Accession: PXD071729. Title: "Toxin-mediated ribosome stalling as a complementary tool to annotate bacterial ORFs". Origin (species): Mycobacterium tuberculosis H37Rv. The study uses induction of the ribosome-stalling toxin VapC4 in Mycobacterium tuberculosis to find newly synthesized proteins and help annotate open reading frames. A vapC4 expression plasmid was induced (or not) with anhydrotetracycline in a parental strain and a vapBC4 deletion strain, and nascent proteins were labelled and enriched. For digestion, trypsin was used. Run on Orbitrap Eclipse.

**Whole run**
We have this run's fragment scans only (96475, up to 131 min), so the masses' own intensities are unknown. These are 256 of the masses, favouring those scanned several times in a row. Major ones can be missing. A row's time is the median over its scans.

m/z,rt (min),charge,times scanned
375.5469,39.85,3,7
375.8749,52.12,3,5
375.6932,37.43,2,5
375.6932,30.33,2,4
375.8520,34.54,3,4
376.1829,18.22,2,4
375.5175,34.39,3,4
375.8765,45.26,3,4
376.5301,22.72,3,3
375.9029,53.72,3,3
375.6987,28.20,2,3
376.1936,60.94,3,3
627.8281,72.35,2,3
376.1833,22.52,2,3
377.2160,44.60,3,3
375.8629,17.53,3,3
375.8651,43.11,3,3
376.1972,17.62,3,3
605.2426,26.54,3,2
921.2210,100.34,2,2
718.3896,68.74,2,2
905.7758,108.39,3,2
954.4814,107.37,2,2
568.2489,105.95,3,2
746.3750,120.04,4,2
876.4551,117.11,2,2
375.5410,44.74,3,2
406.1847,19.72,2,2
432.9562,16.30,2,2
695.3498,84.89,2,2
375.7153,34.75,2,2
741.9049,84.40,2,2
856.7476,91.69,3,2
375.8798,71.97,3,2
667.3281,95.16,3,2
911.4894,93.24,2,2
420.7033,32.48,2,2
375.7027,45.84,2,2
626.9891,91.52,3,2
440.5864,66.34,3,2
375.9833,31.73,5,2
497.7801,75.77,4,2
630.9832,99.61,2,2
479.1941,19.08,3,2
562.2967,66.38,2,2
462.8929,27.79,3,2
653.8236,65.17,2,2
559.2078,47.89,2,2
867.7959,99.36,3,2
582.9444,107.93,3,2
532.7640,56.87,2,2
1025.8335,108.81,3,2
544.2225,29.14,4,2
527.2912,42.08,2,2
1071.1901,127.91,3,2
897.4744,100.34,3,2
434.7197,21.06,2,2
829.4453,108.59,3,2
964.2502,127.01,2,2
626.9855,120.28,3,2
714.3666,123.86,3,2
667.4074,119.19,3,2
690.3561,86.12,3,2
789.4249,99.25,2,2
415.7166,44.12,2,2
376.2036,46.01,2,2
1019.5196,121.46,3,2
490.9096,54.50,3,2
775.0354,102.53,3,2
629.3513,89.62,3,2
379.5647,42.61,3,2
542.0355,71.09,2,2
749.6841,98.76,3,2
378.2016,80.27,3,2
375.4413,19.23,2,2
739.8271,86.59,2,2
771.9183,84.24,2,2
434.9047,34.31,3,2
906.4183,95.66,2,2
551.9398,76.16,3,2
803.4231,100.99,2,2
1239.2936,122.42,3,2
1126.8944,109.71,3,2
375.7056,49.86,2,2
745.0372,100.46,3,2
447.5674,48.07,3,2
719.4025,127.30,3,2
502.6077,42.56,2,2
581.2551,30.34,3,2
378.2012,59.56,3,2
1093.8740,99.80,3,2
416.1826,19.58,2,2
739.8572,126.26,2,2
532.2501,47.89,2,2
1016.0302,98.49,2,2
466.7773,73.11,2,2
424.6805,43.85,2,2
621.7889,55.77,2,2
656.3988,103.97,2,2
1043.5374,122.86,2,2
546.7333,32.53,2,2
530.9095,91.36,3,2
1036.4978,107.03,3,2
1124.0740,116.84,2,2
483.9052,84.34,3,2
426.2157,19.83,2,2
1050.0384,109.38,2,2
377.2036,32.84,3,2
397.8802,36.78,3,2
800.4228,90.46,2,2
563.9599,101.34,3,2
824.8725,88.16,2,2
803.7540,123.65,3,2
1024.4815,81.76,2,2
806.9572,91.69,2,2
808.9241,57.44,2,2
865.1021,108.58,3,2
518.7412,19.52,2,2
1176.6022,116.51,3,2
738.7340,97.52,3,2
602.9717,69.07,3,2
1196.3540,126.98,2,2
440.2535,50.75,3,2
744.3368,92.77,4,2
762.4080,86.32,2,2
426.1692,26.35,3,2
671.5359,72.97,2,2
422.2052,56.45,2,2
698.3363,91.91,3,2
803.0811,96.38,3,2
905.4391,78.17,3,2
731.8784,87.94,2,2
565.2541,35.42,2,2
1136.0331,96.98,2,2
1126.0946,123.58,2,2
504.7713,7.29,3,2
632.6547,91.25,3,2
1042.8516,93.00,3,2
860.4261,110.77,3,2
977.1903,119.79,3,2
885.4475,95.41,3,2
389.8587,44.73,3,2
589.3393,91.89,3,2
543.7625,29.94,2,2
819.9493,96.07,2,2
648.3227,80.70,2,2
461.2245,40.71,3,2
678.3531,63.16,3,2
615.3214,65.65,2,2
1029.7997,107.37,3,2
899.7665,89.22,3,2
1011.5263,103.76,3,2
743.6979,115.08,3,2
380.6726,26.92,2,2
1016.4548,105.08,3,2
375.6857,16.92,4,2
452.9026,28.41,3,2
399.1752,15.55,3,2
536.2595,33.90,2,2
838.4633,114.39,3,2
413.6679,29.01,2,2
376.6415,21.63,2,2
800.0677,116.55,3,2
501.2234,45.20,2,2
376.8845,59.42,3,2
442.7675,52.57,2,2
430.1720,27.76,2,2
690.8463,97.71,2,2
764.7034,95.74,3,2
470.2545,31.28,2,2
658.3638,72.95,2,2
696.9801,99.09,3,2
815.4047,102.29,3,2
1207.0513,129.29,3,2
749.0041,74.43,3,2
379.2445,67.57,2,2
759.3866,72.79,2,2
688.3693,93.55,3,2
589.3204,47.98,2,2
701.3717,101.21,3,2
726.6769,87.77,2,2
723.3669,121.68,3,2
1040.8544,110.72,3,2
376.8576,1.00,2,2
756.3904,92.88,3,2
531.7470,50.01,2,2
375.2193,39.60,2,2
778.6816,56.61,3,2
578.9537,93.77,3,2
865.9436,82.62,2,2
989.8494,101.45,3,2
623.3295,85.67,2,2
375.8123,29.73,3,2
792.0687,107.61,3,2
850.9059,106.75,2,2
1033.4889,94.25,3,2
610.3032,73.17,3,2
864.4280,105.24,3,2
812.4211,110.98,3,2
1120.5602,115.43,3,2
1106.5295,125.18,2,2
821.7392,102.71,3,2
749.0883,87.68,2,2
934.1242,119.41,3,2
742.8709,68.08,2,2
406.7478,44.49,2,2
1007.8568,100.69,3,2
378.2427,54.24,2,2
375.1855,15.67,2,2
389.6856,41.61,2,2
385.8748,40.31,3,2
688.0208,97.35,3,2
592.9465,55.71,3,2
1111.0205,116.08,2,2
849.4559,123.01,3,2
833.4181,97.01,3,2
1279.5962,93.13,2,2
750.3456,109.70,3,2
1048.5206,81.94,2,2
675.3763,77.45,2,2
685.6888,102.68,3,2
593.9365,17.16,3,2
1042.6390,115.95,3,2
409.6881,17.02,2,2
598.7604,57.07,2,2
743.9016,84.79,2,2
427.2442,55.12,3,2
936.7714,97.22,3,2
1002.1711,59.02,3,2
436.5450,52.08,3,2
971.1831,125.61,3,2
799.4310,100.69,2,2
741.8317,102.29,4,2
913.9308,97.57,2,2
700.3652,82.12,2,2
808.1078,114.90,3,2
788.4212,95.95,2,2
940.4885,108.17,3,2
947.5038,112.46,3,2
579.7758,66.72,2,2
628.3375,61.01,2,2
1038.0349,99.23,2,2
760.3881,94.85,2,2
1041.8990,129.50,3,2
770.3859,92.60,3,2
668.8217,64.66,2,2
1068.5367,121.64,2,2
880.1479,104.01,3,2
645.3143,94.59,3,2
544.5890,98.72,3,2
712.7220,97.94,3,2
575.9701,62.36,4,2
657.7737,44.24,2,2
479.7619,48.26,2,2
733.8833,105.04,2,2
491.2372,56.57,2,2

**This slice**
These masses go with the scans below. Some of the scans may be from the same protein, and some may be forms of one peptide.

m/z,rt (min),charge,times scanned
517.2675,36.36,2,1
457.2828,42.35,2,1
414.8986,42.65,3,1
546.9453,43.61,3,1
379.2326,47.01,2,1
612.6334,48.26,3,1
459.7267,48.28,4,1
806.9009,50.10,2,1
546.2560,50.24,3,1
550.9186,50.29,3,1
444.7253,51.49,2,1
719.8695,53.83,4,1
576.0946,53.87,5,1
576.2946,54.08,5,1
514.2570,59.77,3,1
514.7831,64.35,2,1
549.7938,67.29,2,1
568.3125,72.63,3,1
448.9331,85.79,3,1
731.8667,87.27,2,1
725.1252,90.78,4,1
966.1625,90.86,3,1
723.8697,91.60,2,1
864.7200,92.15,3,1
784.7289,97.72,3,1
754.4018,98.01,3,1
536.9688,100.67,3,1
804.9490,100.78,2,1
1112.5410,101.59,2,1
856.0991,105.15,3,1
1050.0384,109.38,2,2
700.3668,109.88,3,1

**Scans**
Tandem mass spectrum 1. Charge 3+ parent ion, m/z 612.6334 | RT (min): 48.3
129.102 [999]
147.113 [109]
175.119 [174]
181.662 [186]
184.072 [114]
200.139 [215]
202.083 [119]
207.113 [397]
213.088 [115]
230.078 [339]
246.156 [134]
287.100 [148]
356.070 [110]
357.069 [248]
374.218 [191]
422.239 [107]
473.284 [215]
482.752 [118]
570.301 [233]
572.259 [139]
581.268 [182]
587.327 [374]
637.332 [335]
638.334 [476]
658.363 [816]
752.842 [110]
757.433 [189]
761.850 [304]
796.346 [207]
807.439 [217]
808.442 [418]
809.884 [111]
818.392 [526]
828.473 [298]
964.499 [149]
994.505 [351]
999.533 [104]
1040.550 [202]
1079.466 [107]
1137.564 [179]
Sequence: AKIESENPDAVANVQAR with an aluminium ion in place of three protons (+23.958 Da); the site is not settled
Chance of being right: 0.90
Ion assignments: 175.119 = y(1) +R, 246.156 = y(2) +A, 374.218 = y(3) +Q, 473.284 = y(4) +V, 587.327 = y(5) +N, 658.363 = y(6) +A, 757.433 = y(7) +V, 828.473 = y(8) +A, 1040.550 = y(10) +PD, 200.139 = b(2) +AK, 796.346 = b(7), 1079.466 = b(10) +PDA, 570.301 = y(5)-NH3, 1137.564 = y(11)-NH3, 809.884 = y(15)-H2O^2

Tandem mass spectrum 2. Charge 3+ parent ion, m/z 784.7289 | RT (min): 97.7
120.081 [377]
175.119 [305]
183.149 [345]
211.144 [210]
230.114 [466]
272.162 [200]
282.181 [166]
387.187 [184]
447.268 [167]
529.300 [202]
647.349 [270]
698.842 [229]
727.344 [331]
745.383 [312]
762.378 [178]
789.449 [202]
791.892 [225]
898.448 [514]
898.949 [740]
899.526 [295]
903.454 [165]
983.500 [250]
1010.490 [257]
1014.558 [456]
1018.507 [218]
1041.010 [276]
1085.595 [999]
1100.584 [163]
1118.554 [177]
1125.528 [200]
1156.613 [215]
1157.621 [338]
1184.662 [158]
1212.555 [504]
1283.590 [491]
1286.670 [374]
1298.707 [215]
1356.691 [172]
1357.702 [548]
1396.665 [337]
Sequence: TGLDGIGGVSVLASDTFDAEGSRK
Chance of being right: 0.99
Ion assignments: 447.268 = y(4), 647.349 = y(6) +AE, 762.378 = y(7) +D, 1010.490 = y(9) +TF, 1125.528 = y(10) +D, 1212.555 = y(11) +S, 1283.590 = y(12) +A, 1396.665 = y(13) +L, 698.842 = y(13)^2, 791.892 = y(15)^2 +SV, 898.448 = y(18)^2 +GGV, 983.500 = y(20)^2 +GI, 1041.010 = y(21)^2 +D, 272.162 = b(3) +TGL, 387.187 = b(4) +D, 120.081 = immonium F, 898.949 = y(18)^2 M+1
Likely interfering peptide: TAVNVADGDAALALLR, 2+, precursor 785.43. Ions: 175.119 = y(1), 1014.558 = y(10), 1085.595 = y(11), 1184.662 = y(12), 1298.707 = y(13)

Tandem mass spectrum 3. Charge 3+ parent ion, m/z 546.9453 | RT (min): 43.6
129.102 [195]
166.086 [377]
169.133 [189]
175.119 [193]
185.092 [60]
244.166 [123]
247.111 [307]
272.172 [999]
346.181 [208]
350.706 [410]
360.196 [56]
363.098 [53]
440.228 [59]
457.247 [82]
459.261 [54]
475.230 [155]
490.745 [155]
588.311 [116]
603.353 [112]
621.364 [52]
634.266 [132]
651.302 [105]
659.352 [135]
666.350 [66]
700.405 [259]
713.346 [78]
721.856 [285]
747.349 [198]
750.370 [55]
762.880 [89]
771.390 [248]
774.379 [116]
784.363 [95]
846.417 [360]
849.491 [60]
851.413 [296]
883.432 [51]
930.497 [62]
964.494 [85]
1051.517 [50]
Sequence: PVARPDTQDALNADR
Chance of being right: 0.99
Ion assignments: 175.119 = y(1) +R, 475.230 = y(4) +NAD, 588.311 = y(5) +L, 659.352 = y(6) +A, 774.379 = y(7) +D, 721.856 = y(13)^2, 771.390 = y(14)^2 +V, 490.745 = b(9)^2, 1051.517 = b(10) +A, 713.346 = y(13)-NH3^2, 762.880 = y(14)-NH3^2, 360.196 = b(7)-H2O^2, 666.350 = b(13)-H2O^2, 169.133 = a(2), 440.228 = int. ARPD

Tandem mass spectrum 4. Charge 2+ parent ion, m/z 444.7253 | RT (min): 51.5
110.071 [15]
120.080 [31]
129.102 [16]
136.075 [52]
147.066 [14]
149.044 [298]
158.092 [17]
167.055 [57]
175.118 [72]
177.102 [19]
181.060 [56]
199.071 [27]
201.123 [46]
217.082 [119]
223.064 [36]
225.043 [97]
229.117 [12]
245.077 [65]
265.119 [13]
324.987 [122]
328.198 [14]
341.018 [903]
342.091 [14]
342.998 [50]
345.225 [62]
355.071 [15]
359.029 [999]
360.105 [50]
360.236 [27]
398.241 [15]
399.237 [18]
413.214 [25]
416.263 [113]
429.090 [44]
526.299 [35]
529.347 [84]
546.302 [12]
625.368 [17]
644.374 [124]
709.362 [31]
Sequence: DEDLAGLR
Chance of being right: 0.99
Ion assignments: 175.118 = y(1) +R, 345.225 = y(3) +GL, 416.263 = y(4) +A, 529.347 = y(5) +L, 644.374 = y(6) +D, 245.077 = b(2) +DE, 360.105 = b(3) +D, 158.092 = y(1)-NH3, 328.198 = y(3)-NH3, 399.237 = y(4)-NH3, 342.091 = b(3)-H2O, 217.082 = a(2)

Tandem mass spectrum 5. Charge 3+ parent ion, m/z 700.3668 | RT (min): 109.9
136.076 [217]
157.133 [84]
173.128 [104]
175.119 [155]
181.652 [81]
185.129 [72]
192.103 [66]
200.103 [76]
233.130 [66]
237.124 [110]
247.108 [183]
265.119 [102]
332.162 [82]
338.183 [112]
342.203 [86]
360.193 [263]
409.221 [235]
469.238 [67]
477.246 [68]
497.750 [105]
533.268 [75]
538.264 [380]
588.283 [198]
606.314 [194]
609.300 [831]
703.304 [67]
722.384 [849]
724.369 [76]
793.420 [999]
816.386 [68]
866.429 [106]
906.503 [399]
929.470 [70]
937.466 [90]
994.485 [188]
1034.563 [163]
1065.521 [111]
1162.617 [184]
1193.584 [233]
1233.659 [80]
Sequence: YTLLDPYAGAQLALAEAYR
Chance of being right: 0.99
Ion assignments: 175.119 = y(1) +R, 338.183 = y(2) +Y, 409.221 = y(3) +A, 538.264 = y(4) +E, 609.300 = y(5) +A, 722.384 = y(6) +L, 793.420 = y(7) +A, 906.503 = y(8) +L, 1034.563 = y(9) +Q, 1162.617 = y(11) +GA, 1233.659 = y(12) +A, 265.119 = b(2) +YT, 606.314 = b(5) +LLD, 866.429 = b(7) +PY, 937.466 = b(8) +A, 994.485 = b(9) +G, 1065.521 = b(10) +A, 1193.584 = b(11) +Q, 247.108 = b(2)-H2O, 360.193 = b(3)-H2O, 237.124 = a(2), 157.133 = int. LA-CO, 185.129 = int. LA, 200.103 = int. AQ, 332.162 = int. PYA, 342.203 = int. LLD, 136.076 = immonium Y

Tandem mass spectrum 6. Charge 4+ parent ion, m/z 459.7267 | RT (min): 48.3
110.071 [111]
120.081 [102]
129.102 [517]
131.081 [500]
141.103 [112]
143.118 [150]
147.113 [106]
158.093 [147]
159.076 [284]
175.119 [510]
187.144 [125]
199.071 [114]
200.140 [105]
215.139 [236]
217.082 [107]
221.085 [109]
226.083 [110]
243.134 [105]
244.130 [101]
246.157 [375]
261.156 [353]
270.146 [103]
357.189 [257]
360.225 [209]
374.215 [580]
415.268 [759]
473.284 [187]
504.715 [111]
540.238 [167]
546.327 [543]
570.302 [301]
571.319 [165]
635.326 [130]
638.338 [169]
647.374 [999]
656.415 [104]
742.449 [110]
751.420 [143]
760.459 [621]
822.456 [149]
Sequence: AKIESENPDAVANVQAR with an aluminium ion in place of three protons (+23.958 Da); the site is not settled
Chance of being right: 0.40
Other contenders: anything else (confidence 0.60)
Ion assignments: 175.119 = y(1) +R, 246.157 = y(2) +A, 374.215 = y(3) +Q, 473.284 = y(4) +V, 200.140 = b(2) +AK, 504.715 = b(9)^2, 540.238 = b(10)^2 +A, 158.093 = y(1)-NH3, 357.189 = y(3)-NH3, 570.302 = y(5)-NH3

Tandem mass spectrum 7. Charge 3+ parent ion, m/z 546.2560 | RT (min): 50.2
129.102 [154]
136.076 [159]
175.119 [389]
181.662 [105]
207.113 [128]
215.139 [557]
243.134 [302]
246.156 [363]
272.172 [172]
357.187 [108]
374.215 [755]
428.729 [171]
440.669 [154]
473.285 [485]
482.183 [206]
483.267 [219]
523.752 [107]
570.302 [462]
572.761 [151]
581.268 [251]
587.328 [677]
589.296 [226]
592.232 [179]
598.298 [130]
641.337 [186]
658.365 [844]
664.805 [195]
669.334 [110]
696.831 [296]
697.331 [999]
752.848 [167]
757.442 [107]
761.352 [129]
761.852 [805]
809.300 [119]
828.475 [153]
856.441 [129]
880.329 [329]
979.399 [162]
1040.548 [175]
Against scan 1, this peptide measures about 199.13 Da lighter. Recurring here: scan 1's y(2), y(3), y(4), y(5), y(6), y(7), y(8) and y(10). Shifted by that mass: that scan's b(10) to 880.329 (b(8) here).
Sequence: IESENPDAVANVQAR and an aluminium ion in place of three protons (+23.958 Da), position not fixed by the fragments
Chance of being right: 0.90
Ion assignments: 175.119 = y(1) +R, 246.156 = y(2) +A, 374.215 = y(3) +Q, 473.285 = y(4) +V, 587.328 = y(5) +N, 658.365 = y(6) +A, 757.442 = y(7) +V, 828.475 = y(8) +A, 1040.548 = y(10) +PD, 243.134 = b(2) +IE, 809.300 = b(7), 880.329 = b(8) +A, 979.399 = b(9) +V, 357.187 = y(3)-NH3, 570.302 = y(5)-NH3, 641.337 = y(6)-NH3, 215.139 = a(2)

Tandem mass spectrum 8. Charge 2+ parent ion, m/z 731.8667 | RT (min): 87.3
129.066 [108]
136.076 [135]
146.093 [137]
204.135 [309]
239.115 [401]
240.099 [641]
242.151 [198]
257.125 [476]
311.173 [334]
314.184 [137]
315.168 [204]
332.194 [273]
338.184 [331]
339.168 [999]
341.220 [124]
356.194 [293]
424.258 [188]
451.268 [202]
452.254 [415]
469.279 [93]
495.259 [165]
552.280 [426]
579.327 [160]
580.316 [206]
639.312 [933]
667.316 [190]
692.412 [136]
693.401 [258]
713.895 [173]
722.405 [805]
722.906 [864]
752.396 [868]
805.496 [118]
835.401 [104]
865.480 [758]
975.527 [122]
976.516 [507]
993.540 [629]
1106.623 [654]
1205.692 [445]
Sequence: LPSVQVGDPFM(ox)EK
Chance of being right: 0.60
Other contenders: anything else (confidence 0.40)
Ion assignments: 667.316 = y(5)
Likely interfering peptide: QQVIQLLSGYQGK, 2+, precursor 731.41. Ions: 204.135 = y(2), 257.125 = b(2), 332.194 = y(3), 356.194 = b(3), 469.279 = b(4), 495.259 = y(4), 552.280 = y(5), 639.312 = y(6), 752.396 = y(7), 865.480 = y(8), 993.540 = y(9), 1106.623 = y(10), 1205.692 = y(11)

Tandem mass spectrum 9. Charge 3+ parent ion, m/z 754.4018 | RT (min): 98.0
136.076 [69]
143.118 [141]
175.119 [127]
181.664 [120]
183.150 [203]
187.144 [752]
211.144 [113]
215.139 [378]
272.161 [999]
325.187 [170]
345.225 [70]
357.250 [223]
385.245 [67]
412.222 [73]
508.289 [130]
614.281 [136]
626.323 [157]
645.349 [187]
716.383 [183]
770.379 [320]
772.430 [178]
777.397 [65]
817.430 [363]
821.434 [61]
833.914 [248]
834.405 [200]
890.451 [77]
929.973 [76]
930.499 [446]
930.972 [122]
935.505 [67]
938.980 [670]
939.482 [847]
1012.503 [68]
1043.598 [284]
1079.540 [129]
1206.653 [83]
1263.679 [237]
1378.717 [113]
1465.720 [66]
Sequence: TIGIPLNSSDGYLLTAHYAVR
Chance of being right: 0.99
Ion assignments: 175.119 = y(1) +R, 345.225 = y(3) +AV, 508.289 = y(4) +Y, 645.349 = y(5) +H, 716.383 = y(6) +A, 817.430 = y(7) +T, 930.499 = y(8) +L, 1043.598 = y(9) +L, 1206.653 = y(10) +Y, 1263.679 = y(11) +G, 1378.717 = y(12) +D, 1465.720 = y(13) +S, 833.914 = y(15)^2 +NS, 890.451 = y(16)^2 +L, 938.980 = y(17)^2 +P, 215.139 = b(2) +TI, 272.161 = b(3) +G, 385.245 = b(4) +I, 929.973 = y(17)-H2O^2, 187.144 = a(2), 357.250 = a(4), 183.150 = int. IP-CO, 211.144 = int. IP, 325.187 = int. PLN, 412.222 = int. PLNS, 614.281 = int. PLNSSD, 136.076 = immonium Y, 939.482 = y(17)^2 M+1

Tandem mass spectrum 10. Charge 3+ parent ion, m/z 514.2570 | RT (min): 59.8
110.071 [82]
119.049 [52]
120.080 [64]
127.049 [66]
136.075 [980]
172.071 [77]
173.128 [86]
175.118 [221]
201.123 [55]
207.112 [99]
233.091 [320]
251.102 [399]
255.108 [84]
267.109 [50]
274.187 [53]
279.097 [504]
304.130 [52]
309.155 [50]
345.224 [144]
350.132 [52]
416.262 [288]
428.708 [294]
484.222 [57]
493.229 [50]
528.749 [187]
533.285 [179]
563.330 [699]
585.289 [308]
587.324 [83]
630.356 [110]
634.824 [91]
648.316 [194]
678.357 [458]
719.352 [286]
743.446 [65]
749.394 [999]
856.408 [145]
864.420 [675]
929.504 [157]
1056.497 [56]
Sequence: GNTVLAEHADGGMLR
Chance of being right: 0.98
Ion assignments: 175.118 = y(1) +R, 533.285 = y(5), 648.316 = y(6) +D, 719.352 = y(7) +A, 856.408 = y(8) +H, 428.708 = y(8)^2, 493.229 = y(9)^2 +E, 1056.497 = y(10) +A, 528.749 = y(10)^2, 585.289 = y(11)^2 +L, 634.824 = y(12)^2 +V, 172.071 = b(2) +GN, 484.222 = y(9)-H2O^2, 255.108 = b(3)-H2O, 110.071 = immonium H
Likely interfering peptide: YDADFAAVR, 2+, precursor 514.25. Ions: 274.187 = y(2), 279.097 = b(2), 345.224 = y(3), 350.132 = b(3), 416.262 = y(4), 563.330 = y(5), 678.357 = y(6), 749.394 = y(7), 864.420 = y(8)

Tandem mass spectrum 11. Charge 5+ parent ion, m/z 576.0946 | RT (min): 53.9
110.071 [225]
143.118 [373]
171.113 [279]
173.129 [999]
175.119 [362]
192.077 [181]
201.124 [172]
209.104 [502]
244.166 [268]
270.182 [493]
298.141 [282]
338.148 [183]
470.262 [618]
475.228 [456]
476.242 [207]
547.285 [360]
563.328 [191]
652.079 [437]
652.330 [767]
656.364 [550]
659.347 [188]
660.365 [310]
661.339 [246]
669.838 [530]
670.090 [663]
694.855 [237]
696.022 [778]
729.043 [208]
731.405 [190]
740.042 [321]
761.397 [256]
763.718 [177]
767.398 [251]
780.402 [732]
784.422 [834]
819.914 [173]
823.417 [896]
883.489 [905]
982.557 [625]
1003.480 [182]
Compared with scan 3, the neutral mass is about 1237.62 Da heavier. The peaks in common include scan 3's y(1), y(4) and y(6).
Sequence: TVAHEGPVYQRPVARPDTQDALNADR
Chance of being right: 0.90
Ion assignments: 175.119 = y(1) +R, 475.228 = y(4) +NAD, 659.347 = y(6) +AL, 1003.480 = y(9) +TQD, 819.914 = y(15)^2, 696.022 = y(18)^3 +YQR, 729.043 = y(19)^3 +V, 761.397 = y(20)^3 +P, 780.402 = y(21)^3 +G, 823.417 = y(22)^3 +E, 201.124 = b(2) +TV, 740.042 = b(20)^3, 763.718 = b(21)^3 +A, 173.129 = a(2), 244.166 = a(3), 209.104 = int. AH, 338.148 = int. AHE, 110.071 = immonium H
Likely interfering peptide: AVVVQSVPEPK, 2+, precursor 576.84. Ions: 171.113 = b(2), 270.182 = b(3), 470.262 = y(4), 656.364 = y(6), 784.422 = y(7), 883.489 = y(8), 982.557 = y(9)

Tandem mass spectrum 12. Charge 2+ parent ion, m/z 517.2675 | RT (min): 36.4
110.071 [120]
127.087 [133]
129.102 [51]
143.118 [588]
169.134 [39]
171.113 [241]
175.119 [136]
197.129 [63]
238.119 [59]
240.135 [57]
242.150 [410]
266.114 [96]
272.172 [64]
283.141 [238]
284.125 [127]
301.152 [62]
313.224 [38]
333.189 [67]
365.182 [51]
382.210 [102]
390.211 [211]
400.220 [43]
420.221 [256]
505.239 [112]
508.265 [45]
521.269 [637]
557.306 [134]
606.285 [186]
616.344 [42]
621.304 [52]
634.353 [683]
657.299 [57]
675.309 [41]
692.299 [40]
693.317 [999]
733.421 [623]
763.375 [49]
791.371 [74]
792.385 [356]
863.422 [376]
Sequence: GIAVSTDASGR
Chance of being right: 0.99
Ion assignments: 175.119 = y(1) +R, 390.211 = y(4) +ASG, 505.239 = y(5) +D, 606.285 = y(6) +T, 693.317 = y(7) +S, 792.385 = y(8) +V, 863.422 = y(9) +A, 171.113 = b(2) +GI, 242.150 = b(3) +A, 675.309 = y(7)-H2O, 143.118 = a(2), 508.265 = precursor-H2O^2

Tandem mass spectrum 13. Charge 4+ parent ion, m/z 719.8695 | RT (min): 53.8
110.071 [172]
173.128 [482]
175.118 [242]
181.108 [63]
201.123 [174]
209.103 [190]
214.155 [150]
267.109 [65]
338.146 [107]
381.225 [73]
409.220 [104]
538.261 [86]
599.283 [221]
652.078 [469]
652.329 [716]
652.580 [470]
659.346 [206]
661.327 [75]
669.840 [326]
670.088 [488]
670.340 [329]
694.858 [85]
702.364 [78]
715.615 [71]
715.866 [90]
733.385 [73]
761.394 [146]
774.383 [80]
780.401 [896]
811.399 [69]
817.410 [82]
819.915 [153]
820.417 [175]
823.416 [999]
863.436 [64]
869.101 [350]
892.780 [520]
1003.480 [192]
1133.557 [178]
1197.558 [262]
The same neutral mass as scan 11, in a different charge state and at about the same time. Shared peaks include scan 11's b(2), y(1), y(6), y(9), y(15)^2, y(20)^3, y(21)^3 and y(22)^3.
Sequence: TVAHEGPVYQRPVARPDTQDALNADR
Chance of being right: 0.90
Ion assignments: 175.118 = y(1) +R, 659.346 = y(6), 774.383 = y(7) +D, 1003.480 = y(9) +TQ, 819.915 = y(15)^2, 761.394 = y(20)^3, 780.401 = y(21)^3 +G, 823.416 = y(22)^3 +E, 869.101 = y(23)^3 +H, 652.078 = y(23)^4, 892.780 = y(24)^3 +A, 669.840 = y(24)^4, 201.123 = b(2) +TV, 409.220 = b(4) +AH, 538.261 = b(5) +E, 1197.558 = y(11)-H2O, 599.283 = y(11)-H2O^2, 811.399 = y(15)-NH3^2, 173.128 = a(2), 381.225 = a(4), 715.615 = precursor-NH3^4, 181.108 = int. AH-CO, 209.103 = int. AH, 267.109 = int. HE, 338.146 = int. AHE, 110.071 = immonium H, 652.329 = y(23)^4 M+1, 652.580 = y(23)^4 M+2, 670.088 = y(24)^4 M+1, 670.340 = y(24)^4 M+2, 715.866 = precursor-NH3^4 M+1, 820.417 = y(15)^2 M+1

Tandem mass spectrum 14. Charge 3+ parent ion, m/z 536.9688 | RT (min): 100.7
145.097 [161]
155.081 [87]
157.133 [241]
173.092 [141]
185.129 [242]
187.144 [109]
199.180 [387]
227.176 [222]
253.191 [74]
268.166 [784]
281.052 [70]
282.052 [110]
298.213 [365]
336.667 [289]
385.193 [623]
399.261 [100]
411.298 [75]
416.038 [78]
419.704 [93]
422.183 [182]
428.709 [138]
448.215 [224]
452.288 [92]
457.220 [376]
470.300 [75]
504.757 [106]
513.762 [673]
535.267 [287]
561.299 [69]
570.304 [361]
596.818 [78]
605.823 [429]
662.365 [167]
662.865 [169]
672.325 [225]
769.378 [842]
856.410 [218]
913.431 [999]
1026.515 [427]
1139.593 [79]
Sequence: ATLLALLGSPHLC(cam)SR
Chance of being right: 0.99
Ion assignments: 422.183 = y(3) +C(cam)SR, 535.267 = y(4) +L, 672.325 = y(5) +H, 336.667 = y(5)^2, 769.378 = y(6) +P, 385.193 = y(6)^2, 856.410 = y(7) +S, 428.709 = y(7)^2, 913.431 = y(8) +G, 457.220 = y(8)^2, 1026.515 = y(9) +L, 513.762 = y(9)^2, 1139.593 = y(10) +L, 570.304 = y(10)^2, 605.823 = y(11)^2 +A, 662.365 = y(12)^2 +L, 173.092 = b(2) +AT, 399.261 = b(4) +LL, 470.300 = b(5) +A, 419.704 = y(7)-H2O^2, 448.215 = y(8)-H2O^2, 504.757 = y(9)-H2O^2, 561.299 = y(10)-H2O^2, 596.818 = y(11)-H2O^2, 155.081 = b(2)-H2O, 268.166 = b(3)-H2O, 452.288 = b(5)-H2O, 145.097 = a(2), 157.133 = int. LA-CO, 185.129 = int. LA, 199.180 = int. LL-CO, 227.176 = int. LL, 298.213 = int. LLA, 411.298 = int. LLAL, 662.865 = y(12)^2 M+1

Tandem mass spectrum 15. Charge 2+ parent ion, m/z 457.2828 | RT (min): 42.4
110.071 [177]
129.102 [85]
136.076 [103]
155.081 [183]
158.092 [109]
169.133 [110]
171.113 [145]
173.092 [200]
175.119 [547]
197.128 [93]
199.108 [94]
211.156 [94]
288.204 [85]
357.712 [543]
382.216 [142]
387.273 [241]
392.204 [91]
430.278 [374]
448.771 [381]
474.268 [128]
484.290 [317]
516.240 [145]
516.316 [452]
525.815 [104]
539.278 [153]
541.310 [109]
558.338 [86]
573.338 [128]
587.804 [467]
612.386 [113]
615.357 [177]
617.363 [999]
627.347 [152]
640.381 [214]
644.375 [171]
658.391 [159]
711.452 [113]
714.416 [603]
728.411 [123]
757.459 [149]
Sequence: RVLDGVVR
Chance of being right: 0.99
Ion assignments: 175.119 = y(1) +R, 430.278 = y(4) +GVV, 658.391 = y(6) +LD, 757.459 = y(7) +V, 484.290 = b(4), 541.310 = b(5) +G, 640.381 = b(6) +V, 158.092 = y(1)-NH3, 612.386 = a(6), 448.771 = precursor-NH3^2
Likely interfering peptide: EAPTEVIR, 2+, precursor 457.75. Ions: 288.204 = y(2), 387.273 = y(3), 516.316 = y(4), 617.363 = y(5), 714.416 = y(6)

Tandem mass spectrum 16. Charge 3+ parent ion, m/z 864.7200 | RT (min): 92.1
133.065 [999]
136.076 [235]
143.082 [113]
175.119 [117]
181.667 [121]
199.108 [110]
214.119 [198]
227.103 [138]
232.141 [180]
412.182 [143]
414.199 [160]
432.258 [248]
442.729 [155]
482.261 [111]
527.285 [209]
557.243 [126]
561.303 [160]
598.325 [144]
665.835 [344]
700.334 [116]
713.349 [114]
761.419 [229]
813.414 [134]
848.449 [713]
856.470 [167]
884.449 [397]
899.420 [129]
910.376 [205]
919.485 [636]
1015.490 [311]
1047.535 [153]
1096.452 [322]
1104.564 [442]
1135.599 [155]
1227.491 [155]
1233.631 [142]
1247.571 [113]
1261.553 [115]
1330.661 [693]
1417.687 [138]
Sequence: RPTDTELAMYSVMWSEHC(cam)SYK via the M+1 peak
Chance of being right: 0.90
Ion assignments: 199.108 = y(3)^2 +SYK, 557.243 = y(4) +C(cam), 910.376 = y(7) +SEH, 1096.452 = y(8) +W, 1227.491 = y(9) +M, 700.334 = b(6), 813.414 = b(7) +L, 884.449 = b(8) +A, 442.729 = b(8)^2, 1015.490 = b(9) +M, 1247.571 = b(11)-H2O, 136.076 = immonium Y

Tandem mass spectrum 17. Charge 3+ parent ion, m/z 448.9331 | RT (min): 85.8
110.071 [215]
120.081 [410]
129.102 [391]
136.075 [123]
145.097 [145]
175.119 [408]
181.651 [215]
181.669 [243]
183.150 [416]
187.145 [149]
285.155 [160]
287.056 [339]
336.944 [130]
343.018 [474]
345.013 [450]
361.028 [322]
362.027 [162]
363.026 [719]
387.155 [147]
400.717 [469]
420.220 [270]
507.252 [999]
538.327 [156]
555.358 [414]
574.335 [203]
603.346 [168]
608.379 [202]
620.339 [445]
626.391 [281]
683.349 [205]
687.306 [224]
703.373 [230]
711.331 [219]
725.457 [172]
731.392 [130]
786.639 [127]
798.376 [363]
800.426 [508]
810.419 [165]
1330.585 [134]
Sequence: EKLLAAVLSSASR
Chance of being right: 0.99
Ion assignments: 175.119 = y(1) +R, 420.220 = y(4) +SAS, 507.252 = y(5) +S, 620.339 = y(6) +L, 608.379 = y(12)^2, 555.358 = b(5), 626.391 = b(6) +A, 725.457 = b(7) +V, 538.327 = b(5)-NH3

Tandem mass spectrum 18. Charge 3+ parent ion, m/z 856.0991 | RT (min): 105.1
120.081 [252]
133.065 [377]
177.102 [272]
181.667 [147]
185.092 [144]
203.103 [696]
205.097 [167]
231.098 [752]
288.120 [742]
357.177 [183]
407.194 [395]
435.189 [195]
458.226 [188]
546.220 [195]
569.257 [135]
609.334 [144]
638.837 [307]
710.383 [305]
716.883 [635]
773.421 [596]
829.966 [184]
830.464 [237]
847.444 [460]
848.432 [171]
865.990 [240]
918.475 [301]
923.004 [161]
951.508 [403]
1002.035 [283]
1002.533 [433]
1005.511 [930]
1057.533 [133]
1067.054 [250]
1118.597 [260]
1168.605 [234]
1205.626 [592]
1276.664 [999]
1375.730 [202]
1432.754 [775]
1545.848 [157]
Sequence: TEGFETGDALIGVASISAHTFTVSR
Chance of being right: 0.99
Ion assignments: 609.334 = y(5), 710.383 = y(6) +T, 847.444 = y(7) +H, 918.475 = y(8) +A, 1005.511 = y(9) +S, 1118.597 = y(10) +I, 1205.626 = y(11) +S, 1276.664 = y(12) +A, 638.837 = y(12)^2, 1375.730 = y(13) +V, 1432.754 = y(14) +G, 716.883 = y(14)^2, 1545.848 = y(15) +I, 773.421 = y(15)^2, 829.966 = y(16)^2 +L, 923.004 = y(18)^2 +DA, 951.508 = y(19)^2 +G, 1002.035 = y(20)^2 +T, 1168.605 = y(23)^2 +GFE, 231.098 = b(2) +TE, 288.120 = b(3) +G, 435.189 = b(4) +F, 546.220 = b(5)-H2O, 203.103 = a(2), 407.194 = a(4), 177.102 = int. GF-CO, 205.097 = int. GF, 357.177 = int. GDAL, 120.081 = immonium F, 830.464 = y(16)^2 M+1, 1002.533 = y(20)^2 M+1

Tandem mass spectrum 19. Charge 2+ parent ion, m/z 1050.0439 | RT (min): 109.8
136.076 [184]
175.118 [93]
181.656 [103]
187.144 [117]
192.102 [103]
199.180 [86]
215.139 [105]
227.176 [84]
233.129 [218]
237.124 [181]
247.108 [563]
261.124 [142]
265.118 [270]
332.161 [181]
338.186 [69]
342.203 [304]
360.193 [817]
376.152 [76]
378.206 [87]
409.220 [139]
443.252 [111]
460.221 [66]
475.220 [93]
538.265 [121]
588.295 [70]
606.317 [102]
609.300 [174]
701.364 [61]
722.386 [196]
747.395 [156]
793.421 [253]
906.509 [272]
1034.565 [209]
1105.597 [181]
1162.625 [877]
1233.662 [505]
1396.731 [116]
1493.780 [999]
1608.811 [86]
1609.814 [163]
The same neutral mass as scan 5, in a different charge state and at about the same time. The peaks in common include scan 5's y(4), y(5), y(6), y(7), y(8), y(9), y(11) and y(12).
Sequence: YTLLDPYAGAQLALAEAYR
Chance of being right: 0.99
Ion assignments: 175.118 = y(1) +R, 338.186 = y(2) +Y, 409.220 = y(3) +A, 538.265 = y(4) +E, 609.300 = y(5) +A, 722.386 = y(6) +L, 793.421 = y(7) +A, 906.509 = y(8) +L, 1034.565 = y(9) +Q, 1105.597 = y(10) +A, 1162.625 = y(11) +G, 1233.662 = y(12) +A, 1396.731 = y(13) +Y, 1493.780 = y(14) +P, 747.395 = y(14)^2, 1608.811 = y(15) +D, 265.118 = b(2) +YT, 378.206 = b(3) +L, 606.317 = b(5) +LD, 247.108 = b(2)-H2O, 360.193 = b(3)-H2O, 237.124 = a(2), 187.144 = int. TL-CO, 199.180 = int. LL-CO, 215.139 = int. TL, 227.176 = int. LL, 233.129 = int. PY-CO, 261.124 = int. PY, 332.161 = int. PYA, 342.203 = int. LLD, 376.152 = int. DPY, 443.252 = int. TLLD, 460.221 = int. PYAGA, 136.076 = immonium Y, 1609.814 = y(15) M+1

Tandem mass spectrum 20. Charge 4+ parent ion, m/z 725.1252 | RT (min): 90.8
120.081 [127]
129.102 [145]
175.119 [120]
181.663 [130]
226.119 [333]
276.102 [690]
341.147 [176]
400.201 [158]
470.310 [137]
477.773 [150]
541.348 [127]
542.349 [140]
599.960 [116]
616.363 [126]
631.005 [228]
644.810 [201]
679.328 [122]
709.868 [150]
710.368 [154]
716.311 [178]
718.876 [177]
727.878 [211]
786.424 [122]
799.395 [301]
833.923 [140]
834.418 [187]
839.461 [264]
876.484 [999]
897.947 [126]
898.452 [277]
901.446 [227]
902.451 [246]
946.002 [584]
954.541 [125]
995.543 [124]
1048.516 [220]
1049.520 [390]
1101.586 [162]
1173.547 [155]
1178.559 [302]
Sequence: KTSVLDTVEHAATTPDQPQPYGELGLK via the M+2 peak
Chance of being right: 0.60
Other contenders: anything else (confidence 0.40)
Ion assignments: 616.363 = y(6), 876.484 = y(8) +PY, 1101.586 = y(10) +PQ, 727.878 = b(14)^2, 833.923 = b(16)^2 +PD, 897.947 = b(17)^2 +Q, 129.102 = y(1)-H2O, 718.876 = b(14)-H2O^2, 341.147 = int. PDQ, 834.418 = b(16)^2 M+1, 898.452 = b(17)^2 M+1

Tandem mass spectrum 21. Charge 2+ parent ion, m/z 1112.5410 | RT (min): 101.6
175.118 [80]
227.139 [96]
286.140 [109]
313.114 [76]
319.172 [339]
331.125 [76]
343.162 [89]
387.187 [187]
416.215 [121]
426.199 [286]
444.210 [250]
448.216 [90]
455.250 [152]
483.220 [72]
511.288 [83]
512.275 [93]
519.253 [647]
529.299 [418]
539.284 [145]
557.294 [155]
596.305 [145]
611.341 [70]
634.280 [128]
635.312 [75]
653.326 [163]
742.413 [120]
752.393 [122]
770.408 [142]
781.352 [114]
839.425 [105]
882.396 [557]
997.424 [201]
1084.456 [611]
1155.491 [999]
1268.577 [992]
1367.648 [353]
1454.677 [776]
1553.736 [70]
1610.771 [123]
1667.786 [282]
Compared with scan 2, the neutral mass is about 128.10 Da lighter. Shared peaks include that scan's b(4). Shifted by that mass: scan 2's y(4) to 319.172 (y(3) here), y(6) to 519.253 (y(5) here), y(7) to 634.280 (y(6) here), y(9) to 882.396 (y(8) here), y(10) to 997.424 (y(9) here).
Sequence: TGLDGIGGVSVLASDTFDAEGSR
Chance of being right: 0.99
Ion assignments: 175.118 = y(1) +R, 319.172 = y(3) +GS, 448.216 = y(4) +E, 519.253 = y(5) +A, 634.280 = y(6) +D, 781.352 = y(7) +F, 882.396 = y(8) +T, 997.424 = y(9) +D, 1084.456 = y(10) +S, 1155.491 = y(11) +A, 1268.577 = y(12) +L, 1367.648 = y(13) +V, 1454.677 = y(14) +S, 1553.736 = y(15) +V, 1610.771 = y(16) +G, 1667.786 = y(17) +G, 387.187 = b(4), 444.210 = b(5) +G, 557.294 = b(6) +I, 770.408 = b(9) +GGV, 426.199 = b(5)-H2O, 539.284 = b(6)-H2O, 596.305 = b(7)-H2O, 653.326 = b(8)-H2O, 752.393 = b(9)-H2O, 839.425 = b(10)-H2O, 416.215 = a(5), 529.299 = a(6), 742.413 = a(9), 286.140 = int. GLD, 343.162 = int. GLDG

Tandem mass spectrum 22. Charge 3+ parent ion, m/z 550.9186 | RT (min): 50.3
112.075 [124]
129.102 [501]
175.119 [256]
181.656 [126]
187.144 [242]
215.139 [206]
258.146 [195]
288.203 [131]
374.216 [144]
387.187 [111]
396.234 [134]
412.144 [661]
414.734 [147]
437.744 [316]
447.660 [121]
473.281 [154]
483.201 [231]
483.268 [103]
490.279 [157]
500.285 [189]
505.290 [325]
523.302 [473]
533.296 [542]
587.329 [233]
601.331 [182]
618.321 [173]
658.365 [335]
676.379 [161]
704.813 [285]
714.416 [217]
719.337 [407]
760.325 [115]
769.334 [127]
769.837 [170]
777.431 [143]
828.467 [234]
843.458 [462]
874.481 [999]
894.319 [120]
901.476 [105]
Against scan 7, the neutral mass is about 13.99 Da heavier. The peaks in common include that scan's y(1), y(3), y(4), y(5), y(6) and y(8). Moved by the same mass: scan 7's b(8) to 894.319.
Sequence: IESENPDAVANVQAR, carrying a calcium ion in place of two protons (+37.947 Da) at an undetermined site
Chance of being right: 0.90
Ion assignments: 175.119 = y(1) +R, 374.216 = y(3) +QA, 473.281 = y(4) +V, 587.329 = y(5) +N, 658.365 = y(6) +A, 828.467 = y(8) +AV, 414.734 = y(8)^2, 704.813 = y(13)^2, 769.334 = y(14)^2 +E, 894.319 = b(8), 760.325 = y(14)-H2O^2, 215.139 = a(2), 769.837 = y(14)^2 M+1

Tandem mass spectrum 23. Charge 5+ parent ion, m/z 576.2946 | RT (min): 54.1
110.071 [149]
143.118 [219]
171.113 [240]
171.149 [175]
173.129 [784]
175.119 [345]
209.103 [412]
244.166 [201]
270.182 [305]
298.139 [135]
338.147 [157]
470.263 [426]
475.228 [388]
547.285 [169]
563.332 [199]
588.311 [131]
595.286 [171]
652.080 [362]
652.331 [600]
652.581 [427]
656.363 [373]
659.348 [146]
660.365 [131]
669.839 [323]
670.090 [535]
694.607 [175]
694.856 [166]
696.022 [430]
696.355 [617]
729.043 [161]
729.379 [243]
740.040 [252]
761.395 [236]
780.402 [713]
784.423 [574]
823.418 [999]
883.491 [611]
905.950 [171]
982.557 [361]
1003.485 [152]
Sequence: TVAHEGPVYQRPVARPDTQDALNADR via the M+1 peak
Chance of being right: 0.90
Ion assignments: 175.119 = y(1) +R, 475.228 = y(4) +NAD, 588.311 = y(5) +L, 659.348 = y(6) +A, 1003.485 = y(9) +TQD, 696.022 = y(18)^3, 729.043 = y(19)^3 +V, 761.395 = y(20)^3 +P, 780.402 = y(21)^3 +G, 823.418 = y(22)^3 +E, 595.286 = b(6), 740.040 = b(20)^3, 173.129 = a(2), 244.166 = a(3), 338.147 = int. AHE, 110.071 = immonium H, 696.355 = y(18)^3 M+1, 729.379 = y(19)^3 M+1

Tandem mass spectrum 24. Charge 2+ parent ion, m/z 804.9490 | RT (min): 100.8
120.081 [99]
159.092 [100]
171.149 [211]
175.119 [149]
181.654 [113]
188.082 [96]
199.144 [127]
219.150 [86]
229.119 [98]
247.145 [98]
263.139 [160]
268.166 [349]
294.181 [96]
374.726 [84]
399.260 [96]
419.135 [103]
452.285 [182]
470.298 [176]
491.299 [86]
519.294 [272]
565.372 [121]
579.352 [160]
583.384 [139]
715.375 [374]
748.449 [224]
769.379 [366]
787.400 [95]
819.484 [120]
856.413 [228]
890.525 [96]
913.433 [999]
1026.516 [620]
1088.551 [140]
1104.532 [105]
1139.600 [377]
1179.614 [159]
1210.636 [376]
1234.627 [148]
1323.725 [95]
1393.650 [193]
Same neutral mass as scan 14, in a different charge state and at about the same time. Recurring here: that scan's b(4), b(5), y(6), y(7), y(8), y(9) and y(10).
Sequence: ATLLALLGSPHLC(cam)SR
Chance of being right: 0.99
Ion assignments: 175.119 = y(1) +R, 769.379 = y(6), 856.413 = y(7) +S, 913.433 = y(8) +G, 1026.516 = y(9) +L, 1139.600 = y(10) +L, 1210.636 = y(11) +A, 1323.725 = y(12) +L, 399.260 = b(4), 470.298 = b(5) +A, 583.384 = b(6) +L, 268.166 = b(3)-H2O, 452.285 = b(5)-H2O, 565.372 = b(6)-H2O

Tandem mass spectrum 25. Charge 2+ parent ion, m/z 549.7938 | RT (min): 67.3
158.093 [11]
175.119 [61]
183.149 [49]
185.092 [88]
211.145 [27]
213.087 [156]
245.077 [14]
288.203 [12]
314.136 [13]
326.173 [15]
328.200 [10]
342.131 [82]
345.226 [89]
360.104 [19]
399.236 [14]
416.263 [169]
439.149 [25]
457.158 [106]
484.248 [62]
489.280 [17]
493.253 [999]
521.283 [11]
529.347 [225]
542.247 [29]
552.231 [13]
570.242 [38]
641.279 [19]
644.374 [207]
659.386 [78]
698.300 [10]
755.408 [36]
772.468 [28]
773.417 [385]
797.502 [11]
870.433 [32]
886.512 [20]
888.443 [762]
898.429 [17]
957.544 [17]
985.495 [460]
Compared with scan 4, the neutral mass is about 210.14 Da heavier. Recurring here: scan 4's y(1), y(3), y(4), y(5) and y(6). Moved by the same mass: scan 4's b(3) to 570.242 (b(5) here).
Sequence: IPDEDLAGLR
Chance of being right: 0.99
Ion assignments: 175.119 = y(1) +R, 288.203 = y(2) +L, 345.226 = y(3) +G, 416.263 = y(4) +A, 529.347 = y(5) +L, 644.374 = y(6) +D, 773.417 = y(7) +E, 888.443 = y(8) +D, 985.495 = y(9) +P, 493.253 = y(9)^2, 211.145 = b(2) +IP, 326.173 = b(3) +D, 570.242 = b(5) +ED, 158.093 = y(1)-NH3, 328.200 = y(3)-NH3, 399.236 = y(4)-NH3, 755.408 = y(7)-H2O, 870.433 = y(8)-H2O, 484.248 = y(9)-H2O^2, 552.231 = b(5)-H2O, 183.149 = a(2), 542.247 = a(5), 185.092 = int. PD-CO, 213.087 = int. PD, 245.077 = int. DE, 342.131 = int. PDE, 360.104 = int. DED, 457.158 = int. PDED, 641.279 = int. PDEDLA
Likely interfering peptide: AAANLGINLSR, 2+, precursor 550.31. Ions: 489.280 = y(4), 659.386 = y(6), 772.468 = y(7), 886.512 = y(8), 957.544 = y(9)

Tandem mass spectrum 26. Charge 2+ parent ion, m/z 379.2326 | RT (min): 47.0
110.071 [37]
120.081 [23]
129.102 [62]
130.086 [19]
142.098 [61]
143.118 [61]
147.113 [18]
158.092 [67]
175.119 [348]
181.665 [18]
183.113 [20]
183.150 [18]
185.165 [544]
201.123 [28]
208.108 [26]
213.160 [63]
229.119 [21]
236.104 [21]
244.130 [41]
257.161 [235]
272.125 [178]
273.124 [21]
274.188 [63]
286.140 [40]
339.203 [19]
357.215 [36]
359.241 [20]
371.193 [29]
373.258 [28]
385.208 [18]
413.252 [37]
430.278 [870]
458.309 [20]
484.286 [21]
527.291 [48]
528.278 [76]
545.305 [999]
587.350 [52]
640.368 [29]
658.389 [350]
Relative to scan 15, this peptide measures about 156.10 Da lighter. Recurring here: scan 15's y(1), y(4) and y(6). Shifted by that mass: scan 15's b(5) to 385.208 (b(4) here).
Sequence: VLDGVVR
Chance of being right: 0.99
Ion assignments: 175.119 = y(1) +R, 274.188 = y(2) +V, 373.258 = y(3) +V, 430.278 = y(4) +G, 545.305 = y(5) +D, 658.389 = y(6) +L, 213.160 = b(2) +VL, 385.208 = b(4) +DG, 158.092 = y(1)-NH3, 257.161 = y(2)-NH3, 413.252 = y(4)-NH3, 527.291 = y(5)-H2O, 528.278 = y(5)-NH3, 185.165 = a(2), 357.215 = a(4), 201.123 = int. LD-CO, 229.119 = int. LD, 272.125 = int. DGV, 286.140 = int. LDG, 371.193 = int. DGVV

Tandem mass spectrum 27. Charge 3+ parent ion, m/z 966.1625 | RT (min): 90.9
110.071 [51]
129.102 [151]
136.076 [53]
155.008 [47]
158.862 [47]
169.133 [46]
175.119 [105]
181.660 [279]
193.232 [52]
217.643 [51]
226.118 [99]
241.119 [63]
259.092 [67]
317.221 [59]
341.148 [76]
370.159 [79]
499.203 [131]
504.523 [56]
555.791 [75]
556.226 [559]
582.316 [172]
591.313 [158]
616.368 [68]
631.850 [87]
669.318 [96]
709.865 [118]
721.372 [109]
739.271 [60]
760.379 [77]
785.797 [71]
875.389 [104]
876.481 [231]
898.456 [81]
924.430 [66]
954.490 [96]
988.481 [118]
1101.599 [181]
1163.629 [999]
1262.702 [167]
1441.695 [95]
Sequence: KTSVLDTVEHAATTPDQPQPYGELGLK via the M+1 peak
Chance of being right: 0.90
Ion assignments: 317.221 = y(3) +GLK, 616.368 = y(6) +GEL, 876.481 = y(8) +PY, 1101.599 = y(10) +PQ, 721.372 = y(13)^2 +PDQ, 555.791 = b(10)^2, 591.313 = b(11)^2 +A, 129.102 = y(1)-H2O, 341.148 = int. PDQ, 110.071 = immonium H, 136.076 = immonium Y

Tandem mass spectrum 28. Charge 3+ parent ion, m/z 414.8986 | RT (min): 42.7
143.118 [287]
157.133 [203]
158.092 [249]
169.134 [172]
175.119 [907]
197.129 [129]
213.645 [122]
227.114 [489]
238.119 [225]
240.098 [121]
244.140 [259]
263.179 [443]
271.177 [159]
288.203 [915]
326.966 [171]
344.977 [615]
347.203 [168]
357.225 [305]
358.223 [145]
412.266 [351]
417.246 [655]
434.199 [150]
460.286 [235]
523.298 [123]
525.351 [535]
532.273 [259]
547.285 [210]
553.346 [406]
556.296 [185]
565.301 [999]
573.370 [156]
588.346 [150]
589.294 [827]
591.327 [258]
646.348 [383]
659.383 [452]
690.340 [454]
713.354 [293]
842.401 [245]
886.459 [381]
Sequence: LSRPVTGDELR
Chance of being right: 0.99
Ion assignments: 175.119 = y(1) +R, 288.203 = y(2) +L, 417.246 = y(3) +E, 532.273 = y(4) +D, 589.294 = y(5) +G, 690.340 = y(6) +T, 886.459 = y(8) +PV, 565.301 = y(10)^2 +SR, 357.225 = b(3) +LSR, 553.346 = b(5) +PV, 158.092 = y(1)-NH3, 271.177 = y(2)-NH3, 556.296 = y(10)-H2O^2, 347.203 = b(7)-H2O^2, 525.351 = a(5), 169.134 = int. PV-CO, 197.129 = int. PV, 244.140 = int. SR

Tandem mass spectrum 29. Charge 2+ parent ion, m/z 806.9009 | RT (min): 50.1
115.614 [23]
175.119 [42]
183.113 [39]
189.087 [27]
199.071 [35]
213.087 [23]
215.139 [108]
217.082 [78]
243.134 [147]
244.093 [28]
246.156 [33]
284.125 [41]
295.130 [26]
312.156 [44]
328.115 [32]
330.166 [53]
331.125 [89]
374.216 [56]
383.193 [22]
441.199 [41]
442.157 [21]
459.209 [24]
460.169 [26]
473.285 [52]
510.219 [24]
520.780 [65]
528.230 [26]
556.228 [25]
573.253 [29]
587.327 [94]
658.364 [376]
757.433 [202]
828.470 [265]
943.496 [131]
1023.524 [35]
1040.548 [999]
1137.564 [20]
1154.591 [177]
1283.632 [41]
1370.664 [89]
Compared with scan 7, the neutral mass is about 23.96 Da lighter. Shared peaks include scan 7's y(2), y(3), y(4), y(5), y(6), y(7), y(8) and y(10).
Sequence: IESENPDAVANVQAR
Chance of being right: 0.99
Ion assignments: 175.119 = y(1) +R, 246.156 = y(2) +A, 374.216 = y(3) +Q, 473.285 = y(4) +V, 587.327 = y(5) +N, 658.364 = y(6) +A, 757.433 = y(7) +V, 828.470 = y(8) +A, 943.496 = y(9) +D, 1040.548 = y(10) +P, 520.780 = y(10)^2, 1154.591 = y(11) +N, 1283.632 = y(12) +E, 1370.664 = y(13) +S, 243.134 = b(2) +IE, 330.166 = b(3) +S, 459.209 = b(4) +E, 573.253 = b(5) +N, 1023.524 = y(10)-NH3, 1137.564 = y(11)-NH3, 312.156 = b(3)-H2O, 441.199 = b(4)-H2O, 556.228 = b(5)-NH3, 215.139 = a(2), 189.087 = int. ES-CO, 199.071 = int. ES-H2O, 213.087 = int. PD, 217.082 = int. ES, 244.093 = int. EN, 284.125 = int. PDA, 331.125 = int. SEN, 383.193 = int. PDAV, 460.169 = int. ESEN

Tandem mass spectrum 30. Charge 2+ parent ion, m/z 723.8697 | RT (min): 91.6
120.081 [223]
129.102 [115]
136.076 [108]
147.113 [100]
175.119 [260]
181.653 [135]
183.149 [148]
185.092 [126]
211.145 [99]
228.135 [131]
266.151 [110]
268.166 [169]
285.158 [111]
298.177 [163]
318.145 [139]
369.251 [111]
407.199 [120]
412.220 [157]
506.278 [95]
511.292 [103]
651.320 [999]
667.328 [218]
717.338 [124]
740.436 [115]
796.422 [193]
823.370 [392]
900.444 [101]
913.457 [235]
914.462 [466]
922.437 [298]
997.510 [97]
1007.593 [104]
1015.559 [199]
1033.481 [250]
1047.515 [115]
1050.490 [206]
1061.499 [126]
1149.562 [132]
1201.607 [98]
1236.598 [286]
Sequence: LPSVQVGDPFMEK
Chance of being right: 0.99
Ion assignments: 147.113 = y(1) +K, 407.199 = y(3) +ME, 651.320 = y(5) +PF, 823.370 = y(7) +GD, 922.437 = y(8) +V, 1050.490 = y(9) +Q, 1149.562 = y(10) +V, 1236.598 = y(11) +S, 667.328 = y(12)^2 +P, 211.145 = b(2) +LP, 298.177 = b(3) +S, 796.422 = b(8), 129.102 = y(1)-H2O, 1033.481 = y(9)-NH3, 183.149 = a(2), 185.092 = int. PS, 228.135 = int. VQ, 285.158 = int. QVG, 412.220 = int. PSVQ, 511.292 = int. PSVQV, 120.081 = immonium F

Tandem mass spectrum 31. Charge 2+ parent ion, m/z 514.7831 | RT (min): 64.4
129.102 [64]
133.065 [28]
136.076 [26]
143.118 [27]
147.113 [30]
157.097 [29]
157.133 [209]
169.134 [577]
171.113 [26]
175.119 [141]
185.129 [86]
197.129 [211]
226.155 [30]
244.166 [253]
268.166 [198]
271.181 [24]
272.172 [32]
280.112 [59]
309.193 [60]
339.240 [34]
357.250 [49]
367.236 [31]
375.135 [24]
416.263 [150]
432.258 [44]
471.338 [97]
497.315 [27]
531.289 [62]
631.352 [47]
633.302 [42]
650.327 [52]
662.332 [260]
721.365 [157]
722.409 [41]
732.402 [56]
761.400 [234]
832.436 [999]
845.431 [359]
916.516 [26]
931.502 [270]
Sequence: PVAVMDQLR
Chance of being right: 0.99
Ion assignments: 175.119 = y(1) +R, 416.263 = y(3) +QL, 531.289 = y(4) +D, 662.332 = y(5) +M, 761.400 = y(6) +V, 832.436 = y(7) +A, 931.502 = y(8) +V, 197.129 = b(2) +PV, 268.166 = b(3) +A, 367.236 = b(4) +V, 169.134 = a(2), 339.240 = a(4), 143.118 = int. VA-CO, 171.113 = int. VA, 375.135 = int. MDQ

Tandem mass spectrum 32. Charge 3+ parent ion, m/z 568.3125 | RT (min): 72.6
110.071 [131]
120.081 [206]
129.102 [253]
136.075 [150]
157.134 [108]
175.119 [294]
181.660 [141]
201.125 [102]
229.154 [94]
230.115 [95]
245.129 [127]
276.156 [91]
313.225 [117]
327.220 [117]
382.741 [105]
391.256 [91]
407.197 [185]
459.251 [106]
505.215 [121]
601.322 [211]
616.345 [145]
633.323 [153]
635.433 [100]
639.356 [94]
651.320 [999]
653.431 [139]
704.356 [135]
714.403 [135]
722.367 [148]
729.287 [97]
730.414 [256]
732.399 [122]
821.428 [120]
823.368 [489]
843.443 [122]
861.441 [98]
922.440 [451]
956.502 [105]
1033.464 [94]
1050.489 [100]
Against scan 30, the neutral mass is about 256.19 Da heavier. The peaks in common include scan 30's y(3), y(5), y(7), y(8) and y(9).
Sequence: KKLPSVQVGDPFMEK
Chance of being right: 0.99
Ion assignments: 276.156 = y(2) +EK, 407.197 = y(3) +M, 651.320 = y(5) +PF, 823.368 = y(7) +GD, 922.440 = y(8) +V, 1050.489 = y(9) +Q, 129.102 = b(2)^2 +KK, 653.431 = b(6), 327.220 = b(6)^2, 391.256 = b(7)^2 +Q, 714.403 = b(13)^2, 1033.464 = y(9)-NH3, 635.433 = b(6)-H2O, 382.741 = b(7)-NH3^2, 245.129 = int. PF, 505.215 = int. PFME, 120.081 = immonium F

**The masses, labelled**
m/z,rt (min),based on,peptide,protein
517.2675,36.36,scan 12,GIAVSTDASGR,purL
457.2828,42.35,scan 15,RVLDGVVR,purL
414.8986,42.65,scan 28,LSRPVTGDELR,purL
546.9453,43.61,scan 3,PVARPDTQDALNADR,purL
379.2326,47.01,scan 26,VLDGVVR,purL
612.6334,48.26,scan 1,AKIESENPDAVANVQAR with an aluminium ion in place of three protons (+23.958 Da); the site is not settled,acpM
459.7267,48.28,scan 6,AKIESENPDAVANVQAR with an aluminium ion in place of three protons (+23.958 Da); the site is not settled (only a guess),"acpM, if the peptide is right"
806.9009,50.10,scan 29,IESENPDAVANVQAR,acpM
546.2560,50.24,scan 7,IESENPDAVANVQAR with an aluminium ion in place of three protons (+23.958 Da); the site is not settled,acpM
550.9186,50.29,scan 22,IESENPDAVANVQAR with a calcium ion in place of two protons (+37.947 Da); the site is not settled,acpM
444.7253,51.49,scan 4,DEDLAGLR,acpM
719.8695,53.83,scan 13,TVAHEGPVYQRPVARPDTQDALNADR,purL
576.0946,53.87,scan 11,TVAHEGPVYQRPVARPDTQDALNADR,purL
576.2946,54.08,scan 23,TVAHEGPVYQRPVARPDTQDALNADR via the M+1 peak,purL
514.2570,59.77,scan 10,GNTVLAEHADGGMLR,purL
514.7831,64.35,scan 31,PVAVMDQLR,purL
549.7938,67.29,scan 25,IPDEDLAGLR,acpM
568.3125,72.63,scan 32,KKLPSVQVGDPFMEK,purL
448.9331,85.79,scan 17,EKLLAAVLSSASR,purL
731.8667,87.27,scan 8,LPSVQVGDPFM(ox)EK (uncertain),"purL, if the peptide is right"
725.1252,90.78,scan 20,KTSVLDTVEHAATTPDQPQPYGELGLK via the M+2 peak (uncertain),"purL, if the peptide is right"
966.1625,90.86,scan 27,KTSVLDTVEHAATTPDQPQPYGELGLK via the M+1 peak,purL
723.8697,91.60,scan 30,LPSVQVGDPFMEK,purL
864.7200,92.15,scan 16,RPTDTELAMYSVMWSEHC(cam)SYK via the M+1 peak,purL
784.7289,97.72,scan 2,TGLDGIGGVSVLASDTFDAEGSRK,purL
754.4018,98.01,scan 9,TIGIPLNSSDGYLLTAHYAVR,ldtA
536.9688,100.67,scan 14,ATLLALLGSPHLC(cam)SR,purL
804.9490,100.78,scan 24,ATLLALLGSPHLC(cam)SR,purL
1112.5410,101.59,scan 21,TGLDGIGGVSVLASDTFDAEGSR,purL
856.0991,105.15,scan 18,TEGFETGDALIGVASISAHTFTVSR,ldtA
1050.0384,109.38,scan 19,YTLLDPYAGAQLALAEAYR,purL
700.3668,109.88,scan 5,YTLLDPYAGAQLALAEAYR,purL

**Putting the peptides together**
- Scans 1, 4, 7, 22, 25 and 29: 4 peptides of Meromycolate extension acyl carrier protein (acpM, P9WQF3). These scans cover residues 59-68 and 93-109 of its 115 residues. Scan 6 may belong here too.
- Scans 2, 3, 5, 10, 11, 12, 13, 14, 15, 16, 17, 19, 21, 23, 24, 26, 27, 28, 30, 31 and 32: 17 peptides of Phosphoribosylformylglycinamidine synthase subunit PurL (purL, P9WHL7). These scans cover residues 10-36, 50-70, 147-155, 166-173, 235-272, 392-417, 421-446, 459-473, 481-510 and 640-652 of its 766 residues. Scans 8 and 20 may belong here too.
- Scans 9 and 18: 2 peptides of L,D-transpeptidase 1 (ldtA, O53638). These scans cover residues 116-140 and 179-199 of its 251 residues.